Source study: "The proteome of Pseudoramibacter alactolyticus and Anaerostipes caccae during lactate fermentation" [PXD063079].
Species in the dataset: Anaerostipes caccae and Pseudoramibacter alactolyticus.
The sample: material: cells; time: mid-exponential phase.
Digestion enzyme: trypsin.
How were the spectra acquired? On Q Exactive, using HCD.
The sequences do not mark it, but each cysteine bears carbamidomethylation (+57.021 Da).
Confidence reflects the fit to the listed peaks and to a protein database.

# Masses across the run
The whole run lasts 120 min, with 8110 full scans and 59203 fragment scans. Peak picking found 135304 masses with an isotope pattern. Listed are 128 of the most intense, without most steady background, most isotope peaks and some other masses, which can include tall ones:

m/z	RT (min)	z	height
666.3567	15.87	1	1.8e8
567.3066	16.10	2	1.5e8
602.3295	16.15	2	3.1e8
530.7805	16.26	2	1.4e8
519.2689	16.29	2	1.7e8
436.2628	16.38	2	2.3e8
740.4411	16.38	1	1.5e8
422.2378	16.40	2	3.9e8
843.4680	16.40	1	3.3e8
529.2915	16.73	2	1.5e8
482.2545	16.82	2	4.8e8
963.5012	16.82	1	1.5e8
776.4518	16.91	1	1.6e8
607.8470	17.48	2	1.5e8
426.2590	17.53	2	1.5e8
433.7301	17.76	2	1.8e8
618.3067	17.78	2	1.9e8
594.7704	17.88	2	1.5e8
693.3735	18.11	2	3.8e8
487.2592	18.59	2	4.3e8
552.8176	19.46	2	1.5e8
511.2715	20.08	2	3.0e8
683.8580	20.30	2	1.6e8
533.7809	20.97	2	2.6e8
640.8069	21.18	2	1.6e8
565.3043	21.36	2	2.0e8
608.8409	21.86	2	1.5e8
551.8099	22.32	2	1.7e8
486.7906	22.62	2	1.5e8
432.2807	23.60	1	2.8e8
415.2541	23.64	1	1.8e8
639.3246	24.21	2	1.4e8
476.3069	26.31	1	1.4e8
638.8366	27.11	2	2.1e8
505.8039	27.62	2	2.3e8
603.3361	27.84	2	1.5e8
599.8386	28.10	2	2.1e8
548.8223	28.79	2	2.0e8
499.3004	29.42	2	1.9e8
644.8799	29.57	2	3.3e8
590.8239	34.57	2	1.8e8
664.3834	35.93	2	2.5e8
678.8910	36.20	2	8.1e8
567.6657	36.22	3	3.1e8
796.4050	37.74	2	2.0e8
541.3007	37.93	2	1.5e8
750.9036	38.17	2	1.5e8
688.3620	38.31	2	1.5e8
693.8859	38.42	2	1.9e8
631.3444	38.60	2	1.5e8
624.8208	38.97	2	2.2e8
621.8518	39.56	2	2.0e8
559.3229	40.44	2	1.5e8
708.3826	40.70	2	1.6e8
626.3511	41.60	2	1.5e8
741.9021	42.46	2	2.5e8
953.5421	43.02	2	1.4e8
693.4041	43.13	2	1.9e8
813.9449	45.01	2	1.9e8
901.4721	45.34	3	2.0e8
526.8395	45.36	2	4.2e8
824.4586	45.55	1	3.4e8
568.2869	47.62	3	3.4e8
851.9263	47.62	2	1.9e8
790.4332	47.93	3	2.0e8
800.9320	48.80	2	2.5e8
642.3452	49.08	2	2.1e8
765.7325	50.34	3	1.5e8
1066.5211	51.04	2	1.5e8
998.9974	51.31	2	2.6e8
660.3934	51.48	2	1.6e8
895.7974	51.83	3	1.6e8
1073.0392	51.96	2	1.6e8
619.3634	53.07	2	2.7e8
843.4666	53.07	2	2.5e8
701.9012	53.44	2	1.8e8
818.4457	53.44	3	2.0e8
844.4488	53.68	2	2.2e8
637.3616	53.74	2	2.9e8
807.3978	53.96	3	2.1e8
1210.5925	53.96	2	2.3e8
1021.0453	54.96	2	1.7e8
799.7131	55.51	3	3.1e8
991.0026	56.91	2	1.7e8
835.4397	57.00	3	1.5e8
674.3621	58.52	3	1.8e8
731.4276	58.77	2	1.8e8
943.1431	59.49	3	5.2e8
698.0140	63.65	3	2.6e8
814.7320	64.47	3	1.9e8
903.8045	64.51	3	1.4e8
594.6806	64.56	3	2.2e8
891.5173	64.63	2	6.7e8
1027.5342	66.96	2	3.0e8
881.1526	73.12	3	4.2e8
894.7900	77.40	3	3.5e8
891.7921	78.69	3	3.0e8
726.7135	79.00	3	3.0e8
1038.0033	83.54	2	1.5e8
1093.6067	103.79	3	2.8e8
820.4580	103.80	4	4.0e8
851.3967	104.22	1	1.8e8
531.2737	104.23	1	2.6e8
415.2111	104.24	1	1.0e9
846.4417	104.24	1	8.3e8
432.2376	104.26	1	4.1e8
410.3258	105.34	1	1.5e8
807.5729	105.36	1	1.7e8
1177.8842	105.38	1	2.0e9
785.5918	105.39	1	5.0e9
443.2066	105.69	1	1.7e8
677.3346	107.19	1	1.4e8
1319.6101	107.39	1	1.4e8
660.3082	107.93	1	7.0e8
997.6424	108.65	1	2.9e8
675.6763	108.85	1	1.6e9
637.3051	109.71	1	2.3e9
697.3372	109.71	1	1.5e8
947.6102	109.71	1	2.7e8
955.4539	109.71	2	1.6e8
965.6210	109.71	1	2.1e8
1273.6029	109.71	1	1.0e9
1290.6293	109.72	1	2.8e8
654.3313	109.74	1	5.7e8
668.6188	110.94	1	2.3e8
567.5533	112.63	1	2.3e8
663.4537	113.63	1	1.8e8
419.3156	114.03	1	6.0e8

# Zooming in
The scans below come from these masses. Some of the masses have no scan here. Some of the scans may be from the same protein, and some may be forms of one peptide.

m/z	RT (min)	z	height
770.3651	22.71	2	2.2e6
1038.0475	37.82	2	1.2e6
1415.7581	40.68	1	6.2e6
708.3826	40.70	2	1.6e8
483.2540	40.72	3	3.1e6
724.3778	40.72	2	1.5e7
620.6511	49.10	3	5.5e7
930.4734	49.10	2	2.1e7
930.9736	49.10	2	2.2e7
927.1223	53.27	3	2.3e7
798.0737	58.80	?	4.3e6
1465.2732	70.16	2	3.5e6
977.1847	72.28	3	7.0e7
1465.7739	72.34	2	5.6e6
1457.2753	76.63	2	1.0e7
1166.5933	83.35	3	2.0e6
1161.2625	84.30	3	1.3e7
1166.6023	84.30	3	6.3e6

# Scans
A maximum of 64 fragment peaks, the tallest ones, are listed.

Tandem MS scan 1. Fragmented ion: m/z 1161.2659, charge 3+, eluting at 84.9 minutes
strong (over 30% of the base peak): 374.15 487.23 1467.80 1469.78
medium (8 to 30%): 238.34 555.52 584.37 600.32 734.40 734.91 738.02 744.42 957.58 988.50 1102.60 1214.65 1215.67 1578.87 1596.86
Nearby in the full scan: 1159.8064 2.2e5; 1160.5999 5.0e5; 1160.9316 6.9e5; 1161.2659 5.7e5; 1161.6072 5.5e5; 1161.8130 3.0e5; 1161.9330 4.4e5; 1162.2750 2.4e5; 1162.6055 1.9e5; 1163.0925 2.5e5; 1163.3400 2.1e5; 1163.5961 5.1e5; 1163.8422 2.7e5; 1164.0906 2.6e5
Possible identities:
- MNQIISYDLDNYTVTIQPGVLLNDLAEDALK selected as M+2 (0.55)
- none of these (0.45)
Annotated peaks: {"b3": 374.15, "b4": 487.23, "b5": 600.32, "y14++": 734.40, "y9": 988.50, "y11": 1214.65, "y14": 1467.80}

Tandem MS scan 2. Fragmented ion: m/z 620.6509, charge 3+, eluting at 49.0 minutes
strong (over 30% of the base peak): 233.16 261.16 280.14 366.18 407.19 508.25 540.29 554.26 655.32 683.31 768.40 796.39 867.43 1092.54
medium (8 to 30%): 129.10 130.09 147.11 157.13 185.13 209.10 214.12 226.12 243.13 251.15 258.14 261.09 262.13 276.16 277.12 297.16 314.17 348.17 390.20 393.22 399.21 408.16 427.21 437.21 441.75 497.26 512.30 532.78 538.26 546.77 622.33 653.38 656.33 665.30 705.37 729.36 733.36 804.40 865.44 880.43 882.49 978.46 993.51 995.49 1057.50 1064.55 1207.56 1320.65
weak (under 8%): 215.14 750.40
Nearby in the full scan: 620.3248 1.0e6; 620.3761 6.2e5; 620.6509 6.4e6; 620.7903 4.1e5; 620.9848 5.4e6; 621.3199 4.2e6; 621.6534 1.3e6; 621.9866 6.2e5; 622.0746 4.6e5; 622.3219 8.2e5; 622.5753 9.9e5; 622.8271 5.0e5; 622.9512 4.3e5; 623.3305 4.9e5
Possible identities:
- LFAAHLDPQALEFMEK (0.99)
Annotated peaks: {"y1-H2O": 129.10, "y1-NH3": 130.09, "y1": 147.11, "int(AL-CO)": 157.13, "int(AL)": 185.13, "int(AH)": 209.10, "int(LE-CO)": 215.14, "int(PQ)": 226.12, "a2": 233.16, "int(LE)": 243.13, "int(HL)": 251.15, "y2-H2O": 258.14, "int(ME)": 261.09, "b2": 261.16, "y2": 276.16, "int(EF)": 277.12, "int(AAH)": 280.14, "int(PQA)": 297.16, "int(ALE)": 314.17, "int(HLD)": 366.18, "int(LEF)": 390.20, "int(AAHL)": 393.22, "y3": 407.19, "int(EFM)": 408.16, "int(FAAH)": 427.21, "int(AHLD)": 437.21, "b9++": 497.26, "a5": 512.30, "b10++": 532.78, "y9-NH3++": 538.26, "b5": 540.29, "y9++": 546.77, "y4": 554.26, "b6": 653.38, "y5-H2O": 665.30, "y5": 683.31, "y12++": 729.36, "b7-H2O": 750.40, "b7": 768.40, "y6": 796.39, "y7": 867.43, "y8-NH3": 978.46, "b9": 993.51, "y8": 995.49, "b10": 1064.55, "y9": 1092.54, "y10": 1207.56, "y11": 1320.65}

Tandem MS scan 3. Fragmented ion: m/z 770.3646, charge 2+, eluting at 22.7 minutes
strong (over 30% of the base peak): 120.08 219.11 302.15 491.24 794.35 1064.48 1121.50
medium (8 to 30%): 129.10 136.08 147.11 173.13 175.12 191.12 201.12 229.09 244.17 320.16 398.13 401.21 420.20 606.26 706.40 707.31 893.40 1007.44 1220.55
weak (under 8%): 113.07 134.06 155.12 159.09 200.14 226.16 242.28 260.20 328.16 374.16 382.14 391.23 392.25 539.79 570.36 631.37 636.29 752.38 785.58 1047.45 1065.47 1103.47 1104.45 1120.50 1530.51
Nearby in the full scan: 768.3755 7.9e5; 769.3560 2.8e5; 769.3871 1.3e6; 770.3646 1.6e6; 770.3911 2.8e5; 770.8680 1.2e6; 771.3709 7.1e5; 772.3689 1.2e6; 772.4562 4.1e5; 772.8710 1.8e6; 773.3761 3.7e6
Possible identities:
- FATVGGNVSTN(+0.98)AGGMR (0.99)
Annotated peaks: {"imm. F": 120.08, "int(TV-CO)": 173.13, "y1": 175.12, "a2": 191.12, "int(TV)": 201.12, "b2": 219.11, "int(GGN)": 229.09, "b3-H2O": 302.15, "b3": 320.16, "int(VGGN)": 328.16, "b4-H2O": 401.21, "y4": 420.20, "y5": 491.24, "y6": 606.26, "y7": 707.31, "y8": 794.35, "y9": 893.40, "y10": 1007.44, "y11-NH3": 1047.45, "y11": 1064.48, "y12-H2O": 1103.47, "y12-NH3": 1104.45, "y12": 1121.50, "y13": 1220.55}

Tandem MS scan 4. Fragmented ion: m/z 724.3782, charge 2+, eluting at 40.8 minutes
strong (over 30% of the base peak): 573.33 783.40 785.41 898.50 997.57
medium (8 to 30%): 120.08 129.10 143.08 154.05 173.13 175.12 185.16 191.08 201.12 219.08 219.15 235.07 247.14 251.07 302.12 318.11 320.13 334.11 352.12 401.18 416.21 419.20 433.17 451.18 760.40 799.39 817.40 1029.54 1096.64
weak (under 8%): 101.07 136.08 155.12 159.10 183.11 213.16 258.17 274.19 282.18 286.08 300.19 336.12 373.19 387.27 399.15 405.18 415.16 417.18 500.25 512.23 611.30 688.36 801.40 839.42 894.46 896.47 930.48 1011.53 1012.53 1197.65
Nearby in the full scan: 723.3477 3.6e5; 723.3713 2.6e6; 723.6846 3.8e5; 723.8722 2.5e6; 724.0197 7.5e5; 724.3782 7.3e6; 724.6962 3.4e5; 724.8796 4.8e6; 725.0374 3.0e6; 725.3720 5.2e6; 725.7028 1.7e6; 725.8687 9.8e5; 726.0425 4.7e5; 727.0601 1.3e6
Possible identities:
- SM(+31.99)TVVLPDGEIVR (0.80)
- none of these (0.20)
Annotated peaks: {"int(TV-CO)": 173.13, "y1": 175.12, "int(TV-H2O)": 183.11, "int(VL-CO)": 185.16, "int(TV)": 201.12, "int(VL)": 213.16, "b2": 251.07, "y2": 274.19, "int(TVV-H2O)": 282.18, "int(TVV)": 300.19, "b3-H2O": 334.11, "b3": 352.12, "y3": 387.27, "int(PDGE)": 399.15, "b4-H2O": 433.17, "b4": 451.18, "int(PDGEI)": 512.23, "y5": 573.33, "int(PDGEIV)": 611.30, "y6": 688.36, "y7": 785.41, "y8": 898.50, "y9": 997.57, "y10": 1096.64}

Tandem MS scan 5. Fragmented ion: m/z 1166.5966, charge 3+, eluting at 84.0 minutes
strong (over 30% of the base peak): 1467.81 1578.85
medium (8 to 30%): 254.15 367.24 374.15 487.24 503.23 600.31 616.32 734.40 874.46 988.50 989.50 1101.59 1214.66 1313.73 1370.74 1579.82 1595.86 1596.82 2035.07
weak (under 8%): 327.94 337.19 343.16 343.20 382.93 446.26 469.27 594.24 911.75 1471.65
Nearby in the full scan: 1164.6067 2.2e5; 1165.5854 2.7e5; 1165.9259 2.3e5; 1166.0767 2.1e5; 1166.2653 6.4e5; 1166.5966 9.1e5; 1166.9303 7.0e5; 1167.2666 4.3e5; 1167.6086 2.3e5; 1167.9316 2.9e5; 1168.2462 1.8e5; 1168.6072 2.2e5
Possible identities:
- M(+15.99)NQIISYDLDNYTVTIQPGVLLNDLAEDALK selected as M+2 (0.85)
- none of these (0.15)
Annotated peaks: {"int(PGV)": 254.15, "int(LDN)": 343.16, "int(TIQ)": 343.20, "int(PGVL)": 367.24, "y4": 446.26, "int(NQII)": 469.27, "b4": 503.23, "b5": 616.32, "y14++": 734.40, "y8": 874.46, "y9": 988.50, "y9 iso1": 989.50, "y10": 1101.59, "y11": 1214.66, "y12": 1313.73, "y13": 1370.74, "y14": 1467.81, "y15-NH3": 1578.85, "y15": 1595.86}

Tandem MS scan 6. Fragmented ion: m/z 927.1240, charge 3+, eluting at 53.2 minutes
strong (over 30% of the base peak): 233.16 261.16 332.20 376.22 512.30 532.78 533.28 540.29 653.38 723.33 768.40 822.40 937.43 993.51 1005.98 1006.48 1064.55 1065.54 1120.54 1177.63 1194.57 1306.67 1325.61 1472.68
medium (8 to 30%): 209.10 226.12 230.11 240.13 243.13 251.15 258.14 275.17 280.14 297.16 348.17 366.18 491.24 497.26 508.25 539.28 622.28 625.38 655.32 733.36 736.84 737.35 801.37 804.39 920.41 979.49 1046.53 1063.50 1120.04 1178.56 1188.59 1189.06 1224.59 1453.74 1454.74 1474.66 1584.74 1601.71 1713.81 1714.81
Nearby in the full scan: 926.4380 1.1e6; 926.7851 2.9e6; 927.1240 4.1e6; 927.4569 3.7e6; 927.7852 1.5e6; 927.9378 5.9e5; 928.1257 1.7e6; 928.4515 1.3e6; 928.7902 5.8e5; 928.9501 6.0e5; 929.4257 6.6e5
Possible identities:
- LFAAHLDPQALEFMEKDVTMDTQK selected as M+1 (0.99)
Annotated peaks: {"int(AH)": 209.10, "int(PQ)": 226.12, "int(TQ)": 230.11, "a2": 233.16, "int(LE)": 243.13, "int(HL)": 251.15, "y2-NH3": 258.14, "b2": 261.16, "y2": 275.17, "int(AAH)": 280.14, "int(PQA)": 297.16, "b3": 332.20, "int(HLD)": 366.18, "y3": 376.22, "y4": 491.24, "b9++": 497.26, "a5": 512.30, "b10++": 532.78, "y9++": 533.28, "int(PQALE)": 539.28, "b5": 540.29, "y5": 622.28, "a6": 625.38, "b6": 653.38, "y6": 723.33, "y12++": 736.84, "y12++ iso1": 737.35, "b7": 768.40, "y13++": 801.37, "y7-H2O": 804.39, "y7": 822.40, "y8-NH3": 920.41, "y8": 937.43, "b9": 993.51, "y17++": 1005.98, "y17++ iso1": 1006.48, "b10-H2O": 1046.53, "y18++": 1063.50, "b10": 1064.55, "y9": 1065.54, "y19++": 1120.04, "y19++ iso1": 1120.54, "b11": 1177.63, "y20++": 1188.59, "y10": 1194.57, "b12": 1306.67, "y11": 1325.61, "b13": 1453.74, "b13 iso1": 1454.74, "y12": 1472.68, "y13": 1601.71, "b15": 1713.81, "y14": 1714.81}

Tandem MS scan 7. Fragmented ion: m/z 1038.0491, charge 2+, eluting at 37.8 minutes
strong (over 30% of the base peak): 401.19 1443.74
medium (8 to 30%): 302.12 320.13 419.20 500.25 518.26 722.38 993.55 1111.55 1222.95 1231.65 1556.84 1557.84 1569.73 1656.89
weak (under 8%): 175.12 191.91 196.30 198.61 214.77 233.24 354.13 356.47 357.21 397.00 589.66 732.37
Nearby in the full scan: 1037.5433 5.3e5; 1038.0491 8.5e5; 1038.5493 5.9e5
Possible identities:
- SMTVVLPDGEIVREGASVSK selected as M+1 (0.90)
Annotated peaks: {"b3-H2O": 302.12, "b3": 320.13, "b4-H2O": 401.19, "b4": 419.20, "b5-H2O": 500.25, "b5": 518.26, "y14++": 722.38, "y12": 1231.65, "y14": 1443.74, "y15": 1556.84, "y15 iso1": 1557.84}

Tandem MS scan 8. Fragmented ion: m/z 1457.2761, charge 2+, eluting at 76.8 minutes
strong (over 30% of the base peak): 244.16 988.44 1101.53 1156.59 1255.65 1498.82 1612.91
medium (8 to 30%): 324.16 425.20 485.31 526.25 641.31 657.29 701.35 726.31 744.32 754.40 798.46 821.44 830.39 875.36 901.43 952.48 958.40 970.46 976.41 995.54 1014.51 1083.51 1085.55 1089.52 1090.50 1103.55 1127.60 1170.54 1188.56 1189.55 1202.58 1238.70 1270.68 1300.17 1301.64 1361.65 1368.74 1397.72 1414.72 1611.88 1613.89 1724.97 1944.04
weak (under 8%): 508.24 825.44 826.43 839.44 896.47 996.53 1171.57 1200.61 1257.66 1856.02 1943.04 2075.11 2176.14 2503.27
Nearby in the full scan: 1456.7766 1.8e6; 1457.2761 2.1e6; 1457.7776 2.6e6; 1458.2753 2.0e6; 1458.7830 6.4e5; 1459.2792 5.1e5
Possible identities:
- VITPPETTMSMIIPYPTLEEAIAAVPK selected as M+1 (0.90)
Annotated peaks: {"y2": 244.16, "int(PPE)": 324.16, "int(TPPE)": 425.20, "y5": 485.31, "int(PPETT)": 526.25, "int(PTLEEA)": 641.31, "int(PPETTM)": 657.29, "int(PYPTLE)": 701.35, "y8": 798.46, "b8-H2O": 821.44, "b8": 839.44, "b9-H2O": 952.48, "b11-H2O": 1170.54, "b11": 1188.56, "b11 iso1": 1189.55, "y12": 1238.70, "y24++": 1300.17, "b12": 1301.64, "b13": 1414.72, "y14": 1498.82, "y15": 1611.88, "y16": 1724.97, "y17": 1856.02, "y18": 1943.04, "y18 iso1": 1944.04}

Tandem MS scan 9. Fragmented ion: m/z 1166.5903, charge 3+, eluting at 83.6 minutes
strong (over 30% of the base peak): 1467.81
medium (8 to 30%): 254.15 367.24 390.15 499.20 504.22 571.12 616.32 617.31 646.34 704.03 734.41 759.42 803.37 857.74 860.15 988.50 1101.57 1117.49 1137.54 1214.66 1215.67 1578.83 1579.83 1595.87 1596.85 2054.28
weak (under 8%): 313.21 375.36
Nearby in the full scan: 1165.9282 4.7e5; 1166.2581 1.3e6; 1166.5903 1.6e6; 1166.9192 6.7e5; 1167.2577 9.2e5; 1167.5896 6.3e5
Possible identities:
- M(+15.99)NQIISYDLDNYTVTIQPGVLLNDLAEDALK selected as M+2 (0.55)
- M(+15.99)NQIISYDLDN(+0.98)YTVTIQPGVLLNDLAEDALK selected as M+1 (0.25)
- none of these (0.20)
The 1 Da shift has two readings: isotope or deamidation.
Annotated peaks, assuming the first: {"int(PGV)": 254.15, "int(PGVL)": 367.24, "b3": 390.15, "b5": 616.32, "y6": 646.34, "y14++": 734.41, "y7": 759.42, "y9": 988.50, "y10": 1101.57, "y11": 1214.66, "y11 iso1": 1215.67, "y14": 1467.81, "y15-NH3": 1578.83, "y15-NH3 iso1": 1579.83, "y15": 1595.87}

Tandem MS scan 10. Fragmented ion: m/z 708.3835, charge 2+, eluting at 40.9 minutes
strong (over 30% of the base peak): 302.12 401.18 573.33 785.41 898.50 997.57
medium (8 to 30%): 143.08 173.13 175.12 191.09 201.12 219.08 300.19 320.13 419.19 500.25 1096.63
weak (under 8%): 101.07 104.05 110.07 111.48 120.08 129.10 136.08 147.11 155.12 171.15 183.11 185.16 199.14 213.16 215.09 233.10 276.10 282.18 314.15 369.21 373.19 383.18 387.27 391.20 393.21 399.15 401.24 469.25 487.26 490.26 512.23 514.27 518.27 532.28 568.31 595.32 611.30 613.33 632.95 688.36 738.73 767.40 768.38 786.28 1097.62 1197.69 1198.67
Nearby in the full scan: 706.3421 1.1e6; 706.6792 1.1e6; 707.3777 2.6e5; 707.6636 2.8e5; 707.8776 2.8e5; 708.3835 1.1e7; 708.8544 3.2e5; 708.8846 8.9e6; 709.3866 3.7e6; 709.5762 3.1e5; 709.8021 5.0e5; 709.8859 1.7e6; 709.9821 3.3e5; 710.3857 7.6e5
Possible identities:
- SMTVVLPDGEIVR (0.99)
Annotated peaks: {"imm. M": 104.05, "int(VV-CO)": 171.15, "int(TV-CO)": 173.13, "y1": 175.12, "int(TV-H2O)": 183.11, "int(VL-CO)": 185.16, "a2": 191.09, "int(VV)": 199.14, "int(TV)": 201.12, "int(VL)": 213.16, "int(MT-H2O)": 215.09, "b2": 219.08, "int(MT)": 233.10, "int(TVV-H2O)": 282.18, "int(TVV)": 300.19, "b3-H2O": 302.12, "b3": 320.13, "y3": 387.27, "y7++": 393.21, "int(PDGE)": 399.15, "b4-H2O": 401.18, "b4": 419.19, "b5-H2O": 500.25, "int(PDGEI)": 512.23, "b5": 518.27, "y5": 573.33, "int(PDGEIV)": 611.30, "b6-H2O": 613.33, "y6": 688.36, "y7-H2O": 767.40, "y7-NH3": 768.38, "y7": 785.41, "y8": 898.50, "y9": 997.57, "y10": 1096.63, "y11": 1197.69}

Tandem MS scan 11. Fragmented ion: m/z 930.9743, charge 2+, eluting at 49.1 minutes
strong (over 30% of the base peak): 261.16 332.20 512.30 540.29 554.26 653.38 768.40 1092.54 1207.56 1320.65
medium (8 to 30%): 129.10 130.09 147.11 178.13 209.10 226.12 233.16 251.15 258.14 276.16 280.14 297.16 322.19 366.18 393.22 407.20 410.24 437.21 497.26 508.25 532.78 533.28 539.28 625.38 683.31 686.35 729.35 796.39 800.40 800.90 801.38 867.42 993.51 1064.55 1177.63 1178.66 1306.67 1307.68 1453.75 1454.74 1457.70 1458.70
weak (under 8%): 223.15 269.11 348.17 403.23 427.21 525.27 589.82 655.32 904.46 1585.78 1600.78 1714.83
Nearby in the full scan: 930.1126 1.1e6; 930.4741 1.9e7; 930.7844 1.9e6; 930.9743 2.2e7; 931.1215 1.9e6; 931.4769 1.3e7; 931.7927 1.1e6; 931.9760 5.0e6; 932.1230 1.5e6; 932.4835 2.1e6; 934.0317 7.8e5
Possible identities:
- LFAAHLDPQALEFMEK selected as M+1 (0.99)
Annotated peaks: {"y1-H2O": 129.10, "y1-NH3": 130.09, "y1": 147.11, "int(AH)": 209.10, "int(HL-CO)": 223.15, "int(PQ)": 226.12, "a2": 233.16, "int(HL)": 251.15, "y2-H2O": 258.14, "b2": 261.16, "y2": 276.16, "int(AAH)": 280.14, "int(PQA)": 297.16, "int(AHL)": 322.19, "b3": 332.20, "int(HLD)": 366.18, "int(AAHL)": 393.22, "b4": 403.23, "y3": 407.20, "int(PQAL)": 410.24, "int(FAAH)": 427.21, "int(AHLD)": 437.21, "b9++": 497.26, "a5": 512.30, "b10++": 532.78, "b10++ iso1": 533.28, "int(PQALE)": 539.28, "b5": 540.29, "y4": 554.26, "a6": 625.38, "b6": 653.38, "y5": 683.31, "int(PQALEF)": 686.35, "y12++": 729.35, "b7": 768.40, "y6": 796.39, "y14++": 800.40, "y14++ iso1": 800.90, "y7": 867.42, "b9": 993.51, "b10": 1064.55, "y9": 1092.54, "b11": 1177.63, "y10": 1207.56, "b12": 1306.67, "b12 iso1": 1307.68, "y11": 1320.65, "b13": 1453.75, "b13 iso1": 1454.74, "y12": 1457.70, "y12 iso1": 1458.70}

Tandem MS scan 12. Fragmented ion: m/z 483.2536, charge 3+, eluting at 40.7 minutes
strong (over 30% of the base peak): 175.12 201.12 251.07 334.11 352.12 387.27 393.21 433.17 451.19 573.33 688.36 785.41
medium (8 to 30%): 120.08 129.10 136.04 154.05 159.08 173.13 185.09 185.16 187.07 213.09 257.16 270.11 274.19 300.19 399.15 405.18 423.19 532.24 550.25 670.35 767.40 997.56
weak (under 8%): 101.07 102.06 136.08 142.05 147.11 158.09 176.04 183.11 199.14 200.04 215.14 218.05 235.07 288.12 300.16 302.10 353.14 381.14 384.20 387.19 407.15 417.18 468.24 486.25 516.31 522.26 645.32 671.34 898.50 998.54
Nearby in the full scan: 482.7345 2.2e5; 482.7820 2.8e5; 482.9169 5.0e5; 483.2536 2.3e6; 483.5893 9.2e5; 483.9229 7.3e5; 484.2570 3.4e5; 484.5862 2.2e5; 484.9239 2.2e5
Against scan 10, the neutral mass is about 31.99 Da heavier. Recurring here: that scan's y1, y3, y5, y6, y7, y7++, y8 and y9. Moved by the same mass: scan 10's b2 to 251.07, b3 to 352.12, b4 to 451.19, b5 to 550.25.
Possible identities:
- SM(+31.99)TVVLPDGEIVR (0.90)
Annotated peaks: {"imm. E": 102.06, "y1-NH3": 158.09, "int(GE-CO)": 159.08, "int(TV-CO)": 173.13, "y1": 175.12, "int(TV-H2O)": 183.11, "int(PD-CO)": 185.09, "int(GE)": 187.07, "int(VV)": 199.14, "int(TV)": 201.12, "int(PD)": 213.09, "b2": 251.07, "y2-NH3": 257.16, "int(PDG)": 270.11, "y2": 274.19, "int(GEI)": 300.16, "int(TVV)": 300.19, "int(DGE)": 302.10, "b3-H2O": 334.11, "b3": 352.12, "y7-H2O++": 384.20, "y3": 387.27, "y7++": 393.21, "int(PDGE)": 399.15, "a4": 423.19, "b4-H2O": 433.17, "b4": 451.19, "y4": 516.31, "a5": 522.26, "b5-H2O": 532.24, "b5": 550.25, "y5": 573.33, "b6-H2O": 645.32, "y6-H2O": 670.35, "y6": 688.36, "y7-H2O": 767.40, "y7": 785.41, "y8": 898.50, "y9": 997.56}

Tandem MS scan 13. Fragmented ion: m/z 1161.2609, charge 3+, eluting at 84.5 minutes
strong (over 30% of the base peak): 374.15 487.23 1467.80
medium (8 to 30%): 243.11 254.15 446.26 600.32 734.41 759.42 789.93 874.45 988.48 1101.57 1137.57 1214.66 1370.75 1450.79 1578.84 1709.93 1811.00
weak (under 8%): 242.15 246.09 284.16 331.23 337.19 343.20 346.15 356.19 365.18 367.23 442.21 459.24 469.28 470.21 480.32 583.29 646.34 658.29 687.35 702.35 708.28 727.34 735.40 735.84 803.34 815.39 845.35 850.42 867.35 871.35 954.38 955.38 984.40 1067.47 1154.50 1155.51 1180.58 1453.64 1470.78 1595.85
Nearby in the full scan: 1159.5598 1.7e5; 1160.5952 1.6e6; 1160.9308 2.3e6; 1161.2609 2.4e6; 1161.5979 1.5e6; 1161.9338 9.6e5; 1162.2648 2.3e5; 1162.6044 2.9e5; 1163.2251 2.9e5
Possible identities:
- MNQIISYDLDNYTVTIQPGVLLNDLAEDALK selected as M+2 (0.90)
Annotated peaks: {"int(QI)": 242.15, "int(NQ)": 243.11, "b2": 246.09, "int(PGV)": 254.15, "y3": 331.23, "int(TIQ)": 343.20, "a3": 346.15, "int(NQI)": 356.19, "int(PGVL)": 367.23, "b3": 374.15, "y4": 446.26, "int(NQII)": 469.28, "b4-NH3": 470.21, "int(PGVLL)": 480.32, "b4": 487.23, "b5-NH3": 583.29, "b5": 600.32, "y6": 646.34, "b6": 687.35, "y14++": 734.41, "y7": 759.42, "y15-NH3++": 789.93, "b7": 850.42, "y8": 874.45, "y9": 988.48, "y10": 1101.57, "y11": 1214.66, "y13": 1370.75, "y14-NH3": 1450.79, "b12-NH3": 1453.64, "y14": 1467.80, "y15-NH3": 1578.84, "y15": 1595.85}

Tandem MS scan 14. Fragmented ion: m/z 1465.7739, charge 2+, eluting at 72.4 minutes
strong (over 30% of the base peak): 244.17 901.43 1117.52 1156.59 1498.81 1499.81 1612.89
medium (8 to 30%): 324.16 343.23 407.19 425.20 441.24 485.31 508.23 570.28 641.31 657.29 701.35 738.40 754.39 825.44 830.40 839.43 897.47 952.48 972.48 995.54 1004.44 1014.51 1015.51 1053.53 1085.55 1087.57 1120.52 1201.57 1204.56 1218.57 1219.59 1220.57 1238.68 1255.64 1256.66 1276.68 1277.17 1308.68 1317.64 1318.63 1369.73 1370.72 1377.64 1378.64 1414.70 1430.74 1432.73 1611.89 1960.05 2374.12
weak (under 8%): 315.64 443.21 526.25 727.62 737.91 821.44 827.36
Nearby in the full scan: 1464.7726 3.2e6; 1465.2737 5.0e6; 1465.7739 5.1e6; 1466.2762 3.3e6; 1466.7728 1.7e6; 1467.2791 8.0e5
Possible identities:
- VITPPETTMSM(+15.99)IIPYPTLEEAIAAVPK selected as M+2 (0.85)
- none of these (0.15)
Annotated peaks: {"y2": 244.17, "int(PPE)": 324.16, "y3": 343.23, "int(TPPE)": 425.20, "int(PTLE)": 441.24, "int(LEEA)": 443.21, "y5": 485.31, "int(PPETT)": 526.25, "int(PTLEE)": 570.28, "int(PTLEEA)": 641.31, "int(PPETTM)": 657.29, "int(PYPTLE)": 701.35, "b7": 738.40, "b8-H2O": 821.44, "b9-H2O": 952.48, "y20-NH3++": 1087.57, "b11": 1204.56, "b12": 1317.64, "b13": 1430.74, "y14": 1498.81, "y14 iso1": 1499.81, "y15": 1611.89, "y15 iso1": 1612.89}

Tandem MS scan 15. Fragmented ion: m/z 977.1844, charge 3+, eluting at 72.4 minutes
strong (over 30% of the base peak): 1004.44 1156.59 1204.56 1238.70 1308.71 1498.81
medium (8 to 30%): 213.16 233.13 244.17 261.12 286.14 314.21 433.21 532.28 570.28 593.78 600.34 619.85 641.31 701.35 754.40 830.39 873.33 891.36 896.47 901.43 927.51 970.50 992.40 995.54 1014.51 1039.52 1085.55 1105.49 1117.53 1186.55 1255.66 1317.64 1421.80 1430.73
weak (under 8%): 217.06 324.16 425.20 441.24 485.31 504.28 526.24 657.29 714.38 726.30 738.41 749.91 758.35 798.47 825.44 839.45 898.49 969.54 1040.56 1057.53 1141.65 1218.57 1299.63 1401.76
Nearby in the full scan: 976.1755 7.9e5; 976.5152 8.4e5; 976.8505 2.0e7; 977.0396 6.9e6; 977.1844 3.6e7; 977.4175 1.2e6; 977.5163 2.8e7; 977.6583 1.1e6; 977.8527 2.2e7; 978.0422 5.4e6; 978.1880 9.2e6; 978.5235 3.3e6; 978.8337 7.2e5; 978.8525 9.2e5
Possible identities:
- VITPPETTMSM(+15.99)IIPYPTLEEAIAAVPK selected as M+1 (0.95)
Annotated peaks: {"b2": 213.16, "int(PY-CO)": 233.13, "y2": 244.17, "int(PY)": 261.12, "b3": 314.21, "int(PPE)": 324.16, "int(TPPE)": 425.20, "int(PTLE)": 441.24, "y5": 485.31, "int(PTLEE)": 570.28, "y12++": 619.85, "int(PTLEEA)": 641.31, "int(PPETTM)": 657.29, "int(PYPTLE)": 701.35, "y14++": 749.91, "y8": 798.47, "b8": 839.45, "y9": 927.51, "b9": 970.50, "b10-H2O": 1039.52, "b10": 1057.53, "y11": 1141.65, "b11-H2O": 1186.55, "b11": 1204.56, "y12": 1238.70, "b12-H2O": 1299.63, "b12": 1317.64, "y13": 1401.76, "b13": 1430.73, "y14": 1498.81}

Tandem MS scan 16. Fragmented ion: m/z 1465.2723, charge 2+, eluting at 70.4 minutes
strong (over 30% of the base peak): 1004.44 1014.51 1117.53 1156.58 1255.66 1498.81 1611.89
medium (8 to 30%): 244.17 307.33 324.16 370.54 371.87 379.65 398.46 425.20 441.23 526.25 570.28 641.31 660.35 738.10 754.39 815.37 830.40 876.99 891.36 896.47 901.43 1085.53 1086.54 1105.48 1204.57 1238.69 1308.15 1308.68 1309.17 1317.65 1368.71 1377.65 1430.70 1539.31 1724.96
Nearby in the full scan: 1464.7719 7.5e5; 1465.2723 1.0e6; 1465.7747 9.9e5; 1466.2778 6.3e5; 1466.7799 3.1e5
Possible identities:
- VITPPETTM(+15.99)SMIIPYPTLEEAIAAVPK selected as M+1 (0.30)
- VITPPETTMSM(+15.99)IIPYPTLEEAIAAVPK selected as M+1 (0.15)
- VITPP(+15.99)ETTMSMIIPYPTLEEAIAAVPK selected as M+1 (0.10)
- VITP(+15.99)PETTMSMIIPYPTLEEAIAAVPK selected as M+1 (0.10)
- none of these (0.35)
The doubt is over which residue is modified.
Annotated peaks, assuming the first: {"y2": 244.17, "int(PPE)": 324.16, "int(TPPE)": 425.20, "int(PTLE)": 441.23, "int(PPETT)": 526.25, "int(PTLEE)": 570.28, "int(PTLEEA)": 641.31, "b11": 1204.57, "y12": 1238.69, "y24++": 1308.15, "b12": 1317.65, "y14": 1498.81, "y15": 1611.89, "y16": 1724.96}

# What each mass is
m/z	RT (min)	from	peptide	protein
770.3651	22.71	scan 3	FATVGGNVSTN(+0.98)AGGMR	Putative glycolate oxidase, subunit GlcD (E6MHP5)
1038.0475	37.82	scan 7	SMTVVLPDGEIVREGASVSK selected as M+1	Putative glycolate oxidase, subunit GlcD (E6MHP5)
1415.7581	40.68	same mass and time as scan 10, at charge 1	SMTVVLPDGEIVR	Putative glycolate oxidase, subunit GlcD (E6MHP5)
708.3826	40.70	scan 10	SMTVVLPDGEIVR	Putative glycolate oxidase, subunit GlcD (E6MHP5)
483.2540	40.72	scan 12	SM(+31.99)TVVLPDGEIVR	Putative glycolate oxidase, subunit GlcD (E6MHP5)
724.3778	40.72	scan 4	SM(+31.99)TVVLPDGEIVR (uncertain)	Putative glycolate oxidase, subunit GlcD (E6MHP5), if the peptide is right
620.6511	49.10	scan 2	LFAAHLDPQALEFMEK	Putative glycolate oxidase, subunit GlcD (E6MHP5)
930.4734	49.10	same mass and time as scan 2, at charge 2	LFAAHLDPQALEFMEK	Putative glycolate oxidase, subunit GlcD (E6MHP5)
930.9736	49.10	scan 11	LFAAHLDPQALEFMEK selected as M+1	Putative glycolate oxidase, subunit GlcD (E6MHP5)
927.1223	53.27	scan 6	LFAAHLDPQALEFMEKDVTMDTQK selected as M+1	Putative glycolate oxidase, subunit GlcD (E6MHP5)
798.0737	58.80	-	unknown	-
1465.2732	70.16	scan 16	VITPPETTM(+15.99)SMIIPYPTLEEAIAAVPK selected as M+1 (only a guess)	Putative glycolate oxidase, subunit GlcD (E6MHP5), if the peptide is right
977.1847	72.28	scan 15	VITPPETTMSM(+15.99)IIPYPTLEEAIAAVPK selected as M+1	Putative glycolate oxidase, subunit GlcD (E6MHP5)
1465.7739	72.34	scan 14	VITPPETTMSM(+15.99)IIPYPTLEEAIAAVPK selected as M+2	Putative glycolate oxidase, subunit GlcD (E6MHP5)
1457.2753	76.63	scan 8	VITPPETTMSMIIPYPTLEEAIAAVPK selected as M+1	Putative glycolate oxidase, subunit GlcD (E6MHP5)
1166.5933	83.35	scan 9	M(+15.99)NQIISYDLDNYTVTIQPGVLLNDLAEDALK selected as M+2 (uncertain)	Putative glycolate oxidase, subunit GlcD (E6MHP5), if the peptide is right
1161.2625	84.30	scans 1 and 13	MNQIISYDLDNYTVTIQPGVLLNDLAEDALK selected as M+2	Putative glycolate oxidase, subunit GlcD (E6MHP5)
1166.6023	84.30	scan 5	M(+15.99)NQIISYDLDNYTVTIQPGVLLNDLAEDALK selected as M+2	Putative glycolate oxidase, subunit GlcD (E6MHP5)

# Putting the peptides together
- Scans 2, 3, 5, 6, 7, 8, 10, 11, 12, 13, 14 and 15: 7 peptides of Putative glycolate oxidase, subunit GlcD (HMP0721_1530, E6MHP5). These scans cover residues 101-131, 144-159, 172-191 and 219-269 of its 478 residues. Scans 1, 4, 9 and 16 may belong here too.